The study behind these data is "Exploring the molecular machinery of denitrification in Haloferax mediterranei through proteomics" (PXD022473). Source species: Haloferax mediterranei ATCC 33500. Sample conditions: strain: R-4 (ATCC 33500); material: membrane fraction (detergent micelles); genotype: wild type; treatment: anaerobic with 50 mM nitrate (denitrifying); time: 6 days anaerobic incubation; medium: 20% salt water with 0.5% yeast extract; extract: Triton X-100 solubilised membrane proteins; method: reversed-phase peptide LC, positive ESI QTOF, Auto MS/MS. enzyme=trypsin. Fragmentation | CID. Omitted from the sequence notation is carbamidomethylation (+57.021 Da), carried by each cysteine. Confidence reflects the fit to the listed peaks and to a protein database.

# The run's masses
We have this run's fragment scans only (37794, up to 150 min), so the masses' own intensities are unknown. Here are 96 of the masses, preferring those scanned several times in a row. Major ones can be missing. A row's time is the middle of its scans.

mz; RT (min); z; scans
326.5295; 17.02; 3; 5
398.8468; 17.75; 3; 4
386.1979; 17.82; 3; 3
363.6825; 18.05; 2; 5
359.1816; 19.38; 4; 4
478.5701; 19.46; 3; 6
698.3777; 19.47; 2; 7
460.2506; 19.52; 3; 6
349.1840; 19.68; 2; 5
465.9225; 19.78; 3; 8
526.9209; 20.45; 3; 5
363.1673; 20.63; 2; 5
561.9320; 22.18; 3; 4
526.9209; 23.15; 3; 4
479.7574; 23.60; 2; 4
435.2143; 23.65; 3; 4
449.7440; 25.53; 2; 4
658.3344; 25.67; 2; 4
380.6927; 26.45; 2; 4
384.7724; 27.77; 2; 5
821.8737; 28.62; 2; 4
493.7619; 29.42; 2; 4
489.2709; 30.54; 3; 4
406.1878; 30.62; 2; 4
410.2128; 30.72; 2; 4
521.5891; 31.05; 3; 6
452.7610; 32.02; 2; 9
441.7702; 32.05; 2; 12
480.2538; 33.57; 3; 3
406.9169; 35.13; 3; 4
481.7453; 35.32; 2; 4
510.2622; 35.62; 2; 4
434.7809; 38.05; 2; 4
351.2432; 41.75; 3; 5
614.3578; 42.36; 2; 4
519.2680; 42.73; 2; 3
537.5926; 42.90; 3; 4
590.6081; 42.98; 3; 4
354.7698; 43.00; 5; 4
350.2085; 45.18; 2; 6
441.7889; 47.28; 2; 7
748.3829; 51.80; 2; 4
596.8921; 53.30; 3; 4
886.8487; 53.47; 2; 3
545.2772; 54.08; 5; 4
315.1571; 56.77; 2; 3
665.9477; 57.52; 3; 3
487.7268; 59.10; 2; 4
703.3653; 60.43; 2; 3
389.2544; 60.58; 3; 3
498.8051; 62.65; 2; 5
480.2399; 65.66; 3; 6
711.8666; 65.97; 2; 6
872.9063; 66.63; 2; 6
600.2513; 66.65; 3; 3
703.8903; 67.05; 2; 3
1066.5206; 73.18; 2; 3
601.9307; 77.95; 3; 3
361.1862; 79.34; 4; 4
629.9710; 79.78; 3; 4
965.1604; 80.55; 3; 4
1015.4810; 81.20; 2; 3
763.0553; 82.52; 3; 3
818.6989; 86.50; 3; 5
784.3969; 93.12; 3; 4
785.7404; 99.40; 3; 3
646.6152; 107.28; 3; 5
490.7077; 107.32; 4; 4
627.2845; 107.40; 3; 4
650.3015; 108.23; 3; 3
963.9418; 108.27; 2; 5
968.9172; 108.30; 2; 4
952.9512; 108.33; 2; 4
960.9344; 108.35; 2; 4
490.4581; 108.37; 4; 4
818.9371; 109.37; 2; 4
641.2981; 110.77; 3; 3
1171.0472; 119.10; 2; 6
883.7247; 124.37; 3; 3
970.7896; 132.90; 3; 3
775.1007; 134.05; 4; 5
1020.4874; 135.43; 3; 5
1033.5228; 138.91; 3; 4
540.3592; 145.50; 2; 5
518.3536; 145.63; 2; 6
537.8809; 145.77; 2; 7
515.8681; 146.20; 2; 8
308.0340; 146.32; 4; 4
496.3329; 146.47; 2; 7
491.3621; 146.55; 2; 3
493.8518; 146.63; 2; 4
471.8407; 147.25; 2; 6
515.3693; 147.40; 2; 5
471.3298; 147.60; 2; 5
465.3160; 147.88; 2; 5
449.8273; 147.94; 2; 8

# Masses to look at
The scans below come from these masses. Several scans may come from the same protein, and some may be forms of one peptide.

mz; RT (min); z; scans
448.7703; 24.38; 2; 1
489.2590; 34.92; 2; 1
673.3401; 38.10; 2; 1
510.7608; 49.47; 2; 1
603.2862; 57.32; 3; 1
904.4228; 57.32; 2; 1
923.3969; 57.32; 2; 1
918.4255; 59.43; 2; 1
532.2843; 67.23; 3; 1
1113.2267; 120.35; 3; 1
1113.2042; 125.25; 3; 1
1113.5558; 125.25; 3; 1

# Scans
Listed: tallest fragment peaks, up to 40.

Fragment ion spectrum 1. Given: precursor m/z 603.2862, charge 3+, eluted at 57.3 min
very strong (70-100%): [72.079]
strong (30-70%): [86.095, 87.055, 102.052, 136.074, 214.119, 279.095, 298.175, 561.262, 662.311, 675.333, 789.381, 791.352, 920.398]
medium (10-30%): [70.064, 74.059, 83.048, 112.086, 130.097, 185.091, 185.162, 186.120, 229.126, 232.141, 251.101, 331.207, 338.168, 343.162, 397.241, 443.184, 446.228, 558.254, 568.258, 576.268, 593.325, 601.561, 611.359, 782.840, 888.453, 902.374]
Best candidate: YDPSLVNVEETDDVGR
Assignment confidence: 99%
Other candidates: none found
Fragment assignments: 70.064 = immonium P, 72.079 = immonium V, 74.059 = immonium T, 86.095 = immonium L/I, 87.055 = immonium N, 112.086 = immonium R-NH3, 136.074 = immonium Y, 185.091 = internal-PS, 214.119 = internal-VN, 232.141 = y2, 251.101 = a2, 279.095 = b2, 298.175 = internal-PSL, 331.207 = y3, 343.162 = internal-NVE, 446.228 = y4, 558.254 = b5-H2O, 561.262 = y5, 576.268 = b5, 662.311 = y6, 675.333 = b6, 789.381 = b7, 791.352 = y7, 888.453 = b8, 902.374 = y8-H2O, 920.398 = y8

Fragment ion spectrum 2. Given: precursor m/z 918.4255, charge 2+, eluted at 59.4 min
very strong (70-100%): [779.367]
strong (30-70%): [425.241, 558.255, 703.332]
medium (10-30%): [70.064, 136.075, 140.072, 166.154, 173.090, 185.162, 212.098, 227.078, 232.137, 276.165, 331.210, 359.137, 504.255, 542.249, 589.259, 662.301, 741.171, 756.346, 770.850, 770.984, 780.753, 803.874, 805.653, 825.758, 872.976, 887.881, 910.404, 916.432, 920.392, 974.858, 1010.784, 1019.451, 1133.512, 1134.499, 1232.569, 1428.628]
Relative to scan 1, this peptide measures about 28.00 Da heavier. Shared peaks include scan 1's y2, y3, y6 and y8. Shifted by that mass: scan 1's b6 to 703.332, b8 to 916.432.
Best candidate: YDPS[+27.9949]LVNVEETDDVGR
Assignment confidence: 80%
Other candidates: [+27.9949]-YDPSLVNVEETDDVGR, 5%; anything else, 15%
The fragments leave the site open.
Fragment assignments (top candidate): 70.064 = immonium P, 136.075 = immonium Y, 232.137 = y2, 331.210 = y3, 558.255 = y10-H2O²⁺, 662.301 = y6, 703.332 = b6, 770.850 = y14-NH3²⁺, 779.367 = y14²⁺, 916.432 = b8, 920.392 = y8, 1019.451 = y9, 1133.512 = y10, 1232.569 = y11

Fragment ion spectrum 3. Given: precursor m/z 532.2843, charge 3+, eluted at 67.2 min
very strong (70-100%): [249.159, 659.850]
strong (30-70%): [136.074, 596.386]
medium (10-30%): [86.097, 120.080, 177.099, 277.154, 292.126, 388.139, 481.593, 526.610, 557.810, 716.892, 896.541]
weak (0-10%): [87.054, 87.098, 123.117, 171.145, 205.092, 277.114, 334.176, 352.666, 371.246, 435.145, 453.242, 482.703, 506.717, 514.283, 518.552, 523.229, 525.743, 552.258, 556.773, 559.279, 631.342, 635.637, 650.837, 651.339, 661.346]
Best candidate: YIGFSMSNVPKPVR
Assignment confidence: 99%
Other candidates: none found
Fragment assignments: 86.097 = immonium L/I, 120.080 = immonium F, 136.074 = immonium Y, 249.159 = a2, 277.154 = b2, 334.176 = b3, 371.246 = y3, 514.283 = y9²⁺, 526.610 = precursor-NH3³⁺, 557.810 = y10²⁺, 596.386 = y5, 631.342 = y11²⁺, 650.837 = y12-H2O²⁺, 651.339 = y12-NH3²⁺, 659.850 = y12²⁺, 661.346 = b12²⁺, 896.541 = y8

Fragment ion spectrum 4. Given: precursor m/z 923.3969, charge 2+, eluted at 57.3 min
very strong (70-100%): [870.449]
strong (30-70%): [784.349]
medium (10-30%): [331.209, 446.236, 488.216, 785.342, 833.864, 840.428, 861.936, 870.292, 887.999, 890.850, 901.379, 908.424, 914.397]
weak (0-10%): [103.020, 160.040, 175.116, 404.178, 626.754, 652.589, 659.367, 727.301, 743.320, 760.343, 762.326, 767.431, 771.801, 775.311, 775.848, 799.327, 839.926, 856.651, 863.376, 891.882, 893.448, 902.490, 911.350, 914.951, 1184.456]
Best candidate: YDPSLVNVEETDDVGR with a calcium ion in place of two protons (+37.947 Da); the site is not settled
Assignment confidence: 40%
Other candidates: anything else, 60%
Fragment assignments: 175.116 = y1, 331.209 = y3, 446.236 = y4, 914.397 = precursor-H2O²⁺, 1184.456 = b10

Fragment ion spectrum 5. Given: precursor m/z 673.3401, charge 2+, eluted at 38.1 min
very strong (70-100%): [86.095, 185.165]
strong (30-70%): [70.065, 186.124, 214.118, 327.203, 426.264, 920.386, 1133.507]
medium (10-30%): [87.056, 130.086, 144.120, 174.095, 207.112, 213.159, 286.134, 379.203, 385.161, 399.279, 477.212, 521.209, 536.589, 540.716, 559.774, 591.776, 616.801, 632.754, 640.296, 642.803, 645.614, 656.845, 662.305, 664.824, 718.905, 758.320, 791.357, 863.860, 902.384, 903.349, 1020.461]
Against scan 1, the neutral mass is about 462.17 Da lighter. The peaks in common include scan 1's y6, y7 and y8. Moved by the same mass: that scan's b6 to 213.159 (b2 here), b7 to 327.203 (b3 here).
Best candidate: LVNVEETDDVGR
Assignment confidence: 99%
Other candidates: none found
Fragment assignments: 86.095 = immonium L/I, 87.056 = immonium N, 185.165 = a2, 186.124 = internal-VN-CO, 213.159 = b2, 214.118 = internal-VN, 327.203 = b3, 426.264 = b4, 616.801 = y11²⁺, 662.305 = y6, 664.824 = precursor-NH3²⁺, 791.357 = y7, 902.384 = y8-H2O, 920.386 = y8, 1133.507 = y10

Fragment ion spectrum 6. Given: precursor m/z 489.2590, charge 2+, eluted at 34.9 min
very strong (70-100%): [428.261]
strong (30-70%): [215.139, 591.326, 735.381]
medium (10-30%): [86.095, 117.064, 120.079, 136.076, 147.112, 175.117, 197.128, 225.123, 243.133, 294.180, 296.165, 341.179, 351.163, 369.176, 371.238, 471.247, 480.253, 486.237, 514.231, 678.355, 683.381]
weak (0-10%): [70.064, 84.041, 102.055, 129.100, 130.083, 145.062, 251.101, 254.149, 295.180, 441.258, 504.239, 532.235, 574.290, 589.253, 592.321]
Best candidate: ELGSYGPVR
Assignment confidence: 99%
Other candidates: none found
Fragment assignments: 70.064 = immonium P, 86.095 = immonium L/I, 102.055 = a1, 117.064 = internal-GS-CO, 136.076 = immonium Y, 145.062 = internal-GS, 175.117 = y1, 197.128 = internal-PV, 215.139 = a2, 225.123 = b2-H2O, 243.133 = b2, 251.101 = internal-SY, 254.149 = internal-GPV, 296.165 = y5²⁺, 369.176 = b4-H2O, 371.238 = y3, 428.261 = y4, 480.253 = precursor-H2O²⁺, 532.235 = b5-H2O, 574.290 = y5-NH3, 589.253 = b6-H2O, 591.326 = y5, 678.355 = y6, 735.381 = y7

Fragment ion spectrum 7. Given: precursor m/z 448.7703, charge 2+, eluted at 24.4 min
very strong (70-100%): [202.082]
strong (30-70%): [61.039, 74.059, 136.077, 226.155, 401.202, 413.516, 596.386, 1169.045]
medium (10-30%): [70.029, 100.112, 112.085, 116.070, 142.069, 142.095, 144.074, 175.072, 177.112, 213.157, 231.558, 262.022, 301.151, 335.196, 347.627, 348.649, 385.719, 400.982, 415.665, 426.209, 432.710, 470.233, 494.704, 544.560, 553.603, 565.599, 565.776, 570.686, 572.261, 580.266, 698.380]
Best candidate: no reliable match

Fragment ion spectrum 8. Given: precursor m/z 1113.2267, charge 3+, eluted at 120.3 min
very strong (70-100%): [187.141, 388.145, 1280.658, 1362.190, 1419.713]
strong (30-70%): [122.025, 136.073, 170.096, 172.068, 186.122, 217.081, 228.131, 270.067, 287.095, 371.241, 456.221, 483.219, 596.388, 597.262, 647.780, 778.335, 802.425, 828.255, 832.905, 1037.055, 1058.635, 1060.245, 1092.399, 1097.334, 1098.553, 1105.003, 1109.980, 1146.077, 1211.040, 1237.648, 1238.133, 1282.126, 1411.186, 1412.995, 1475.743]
Best candidate: NGDTLNYSAISELTTYYIGFSMSNVPKPVR
Assignment confidence: 90%
Other candidates: none found
Fragment assignments: 136.073 = immonium Y, 172.068 = b2, 186.122 = y3²⁺, 217.081 = internal-DT, 228.131 = internal-LN, 270.067 = b3-NH3, 287.095 = b3, 371.241 = y3, 388.145 = b4, 483.219 = b5-H2O, 596.388 = y5, 597.262 = b6-H2O, 778.335 = b7, 1037.055 = y18²⁺, 1280.658 = y23²⁺, 1362.190 = y24²⁺, 1475.743 = y26²⁺

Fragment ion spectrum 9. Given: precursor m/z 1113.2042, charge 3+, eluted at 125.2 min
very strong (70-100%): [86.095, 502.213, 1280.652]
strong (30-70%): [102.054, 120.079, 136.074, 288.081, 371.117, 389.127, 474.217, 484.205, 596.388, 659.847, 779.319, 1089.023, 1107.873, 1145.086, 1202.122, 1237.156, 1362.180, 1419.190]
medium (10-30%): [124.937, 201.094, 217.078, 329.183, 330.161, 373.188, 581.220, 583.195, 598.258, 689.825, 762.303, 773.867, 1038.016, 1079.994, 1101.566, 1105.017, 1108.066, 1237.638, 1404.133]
The same precursor as scan 8, but 5 min later. Recurring here: that scan's y5, y23²⁺ and y24²⁺.
Best candidate: NGDTLNYSAISELTTYYIGFSMSNVPKPVR
Assignment confidence: 90%
Other candidates: none found
Fragment assignments: 86.095 = immonium L/I, 102.054 = immonium E, 120.079 = immonium F, 136.074 = immonium Y, 329.183 = internal-TLN, 371.117 = b4-NH3, 484.205 = b5-NH3, 596.388 = y5, 598.258 = b6-NH3, 659.847 = y12²⁺, 1101.566 = y19²⁺, 1145.086 = y20²⁺, 1237.156 = y22²⁺, 1280.652 = y23²⁺, 1362.180 = y24²⁺, 1419.190 = y25²⁺

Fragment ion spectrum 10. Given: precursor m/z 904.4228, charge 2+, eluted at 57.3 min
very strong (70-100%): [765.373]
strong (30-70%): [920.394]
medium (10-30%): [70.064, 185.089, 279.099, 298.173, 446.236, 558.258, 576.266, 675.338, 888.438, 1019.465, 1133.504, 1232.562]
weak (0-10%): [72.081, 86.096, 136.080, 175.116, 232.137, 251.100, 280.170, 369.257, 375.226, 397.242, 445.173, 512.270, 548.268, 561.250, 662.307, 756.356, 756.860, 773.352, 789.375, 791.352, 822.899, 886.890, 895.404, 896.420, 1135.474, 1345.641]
The same neutral mass as scan 1, at another charge and at about the same time. Shared peaks include scan 1's b6, b7, b8, y2, y4, y6, y7 and y8.
Best candidate: YDPSLVNVEETDDVGR
Assignment confidence: 99%
Other candidates: none found
Fragment assignments: 70.064 = immonium P, 72.081 = immonium V, 86.096 = immonium L/I, 175.116 = y1, 232.137 = y2, 251.100 = a2, 279.099 = b2, 298.173 = internal-PSL, 397.242 = internal-PSLV, 445.173 = b4-H2O, 446.236 = y4, 548.268 = a5, 558.258 = b5-H2O, 576.266 = b5, 662.307 = y6, 675.338 = b6, 756.356 = y14-H2O²⁺, 756.860 = y14-NH3²⁺, 765.373 = y14²⁺, 773.352 = y7-H2O, 789.375 = b7, 791.352 = y7, 822.899 = y15²⁺, 888.438 = b8, 895.404 = precursor-H2O²⁺, 920.394 = y8, 1019.465 = y9, 1133.504 = y10, 1232.562 = y11, 1345.641 = y12

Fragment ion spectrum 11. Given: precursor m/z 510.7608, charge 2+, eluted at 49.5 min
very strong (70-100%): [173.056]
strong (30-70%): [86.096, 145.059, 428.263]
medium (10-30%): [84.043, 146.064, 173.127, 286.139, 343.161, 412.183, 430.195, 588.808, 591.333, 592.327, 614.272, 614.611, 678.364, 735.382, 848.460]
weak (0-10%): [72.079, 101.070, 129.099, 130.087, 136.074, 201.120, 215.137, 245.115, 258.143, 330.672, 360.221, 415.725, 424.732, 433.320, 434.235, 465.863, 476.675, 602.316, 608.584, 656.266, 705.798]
Against scan 6, the neutral mass is about 43.00 Da heavier. Recurring here: that scan's y4, y5, y6 and y7. Moved by the same mass: that scan's b2 to 286.139.
Best candidate: [+43.0058]-ELGSYGPVR
Assignment confidence: 90%
Other candidates: none found
Fragment assignments: 72.079 = immonium V, 84.043 = immonium E-H2O, 86.096 = immonium L/I, 136.074 = immonium Y, 145.059 = a1, 146.064 = a1+i, 173.056 = b1, 258.143 = a2, 286.139 = b2, 330.672 = y6-H2O²⁺, 343.161 = b3, 412.183 = b4-H2O, 415.725 = y8-H2O²⁺, 424.732 = y8²⁺, 428.263 = y4, 430.195 = b4, 591.333 = y5, 678.364 = y6, 735.382 = y7, 848.460 = y8

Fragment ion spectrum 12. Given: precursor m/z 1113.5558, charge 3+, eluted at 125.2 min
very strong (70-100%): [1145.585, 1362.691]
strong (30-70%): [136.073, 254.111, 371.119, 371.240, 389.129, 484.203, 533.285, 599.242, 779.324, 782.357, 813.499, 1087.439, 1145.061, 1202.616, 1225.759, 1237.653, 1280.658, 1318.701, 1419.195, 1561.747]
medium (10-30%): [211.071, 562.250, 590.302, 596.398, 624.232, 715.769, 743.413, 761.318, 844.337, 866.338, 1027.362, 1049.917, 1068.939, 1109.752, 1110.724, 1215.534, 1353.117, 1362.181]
Against scan 8, the neutral mass is about 0.99 Da heavier. Shared peaks include that scan's y3, y5, y23²⁺ and y24²⁺. Moved by the same mass: scan 8's b4 to 389.129, b7 to 779.324.
Best candidate: N[+0.9840]GDTLNYSAISELTTYYIGFSMSNVPKPVR
Assignment confidence: 90%
Other candidates: none found
Fragment assignments: 136.073 = immonium Y, 371.119 = b4-H2O, 371.240 = y3, 389.129 = b4, 484.203 = b5-H2O, 596.398 = y5, 599.242 = b6-NH3, 761.318 = b7-H2O, 779.324 = b7, 866.338 = b8, 1145.061 = y20²⁺, 1280.658 = y23²⁺, 1318.701 = y12, 1362.181 = y24²⁺, 1419.195 = y25²⁺

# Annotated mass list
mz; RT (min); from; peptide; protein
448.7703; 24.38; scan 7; unknown; -
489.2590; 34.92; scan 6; ELGSYGPVR; dppA
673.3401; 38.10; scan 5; LVNVEETDDVGR; dppA
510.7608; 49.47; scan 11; [+43.0058]-ELGSYGPVR; dppA
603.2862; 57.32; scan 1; YDPSLVNVEETDDVGR; dppA
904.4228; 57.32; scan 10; YDPSLVNVEETDDVGR; dppA
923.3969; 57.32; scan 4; YDPSLVNVEETDDVGR and a calcium ion in place of two protons (+37.947 Da), position not fixed by the fragments (only a guess); dppA, if the peptide is right
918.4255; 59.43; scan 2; YDPS[+27.9949]LVNVEETDDVGR (site uncertain); dppA
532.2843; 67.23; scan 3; YIGFSMSNVPKPVR; dppA
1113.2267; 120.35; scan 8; NGDTLNYSAISELTTYYIGFSMSNVPKPVR; dppA
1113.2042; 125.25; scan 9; NGDTLNYSAISELTTYYIGFSMSNVPKPVR; dppA
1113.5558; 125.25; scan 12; N[+0.9840]GDTLNYSAISELTTYYIGFSMSNVPKPVR; dppA

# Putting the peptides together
- Scans 1, 2, 3, 5, 6, 8, 9, 10, 11 and 12: 5 peptides of ABC transporter substrate-binding protein (dppA, I3R0P6). These scans cover residues 308-362 of its 615 residues. Scan 4 may belong here too.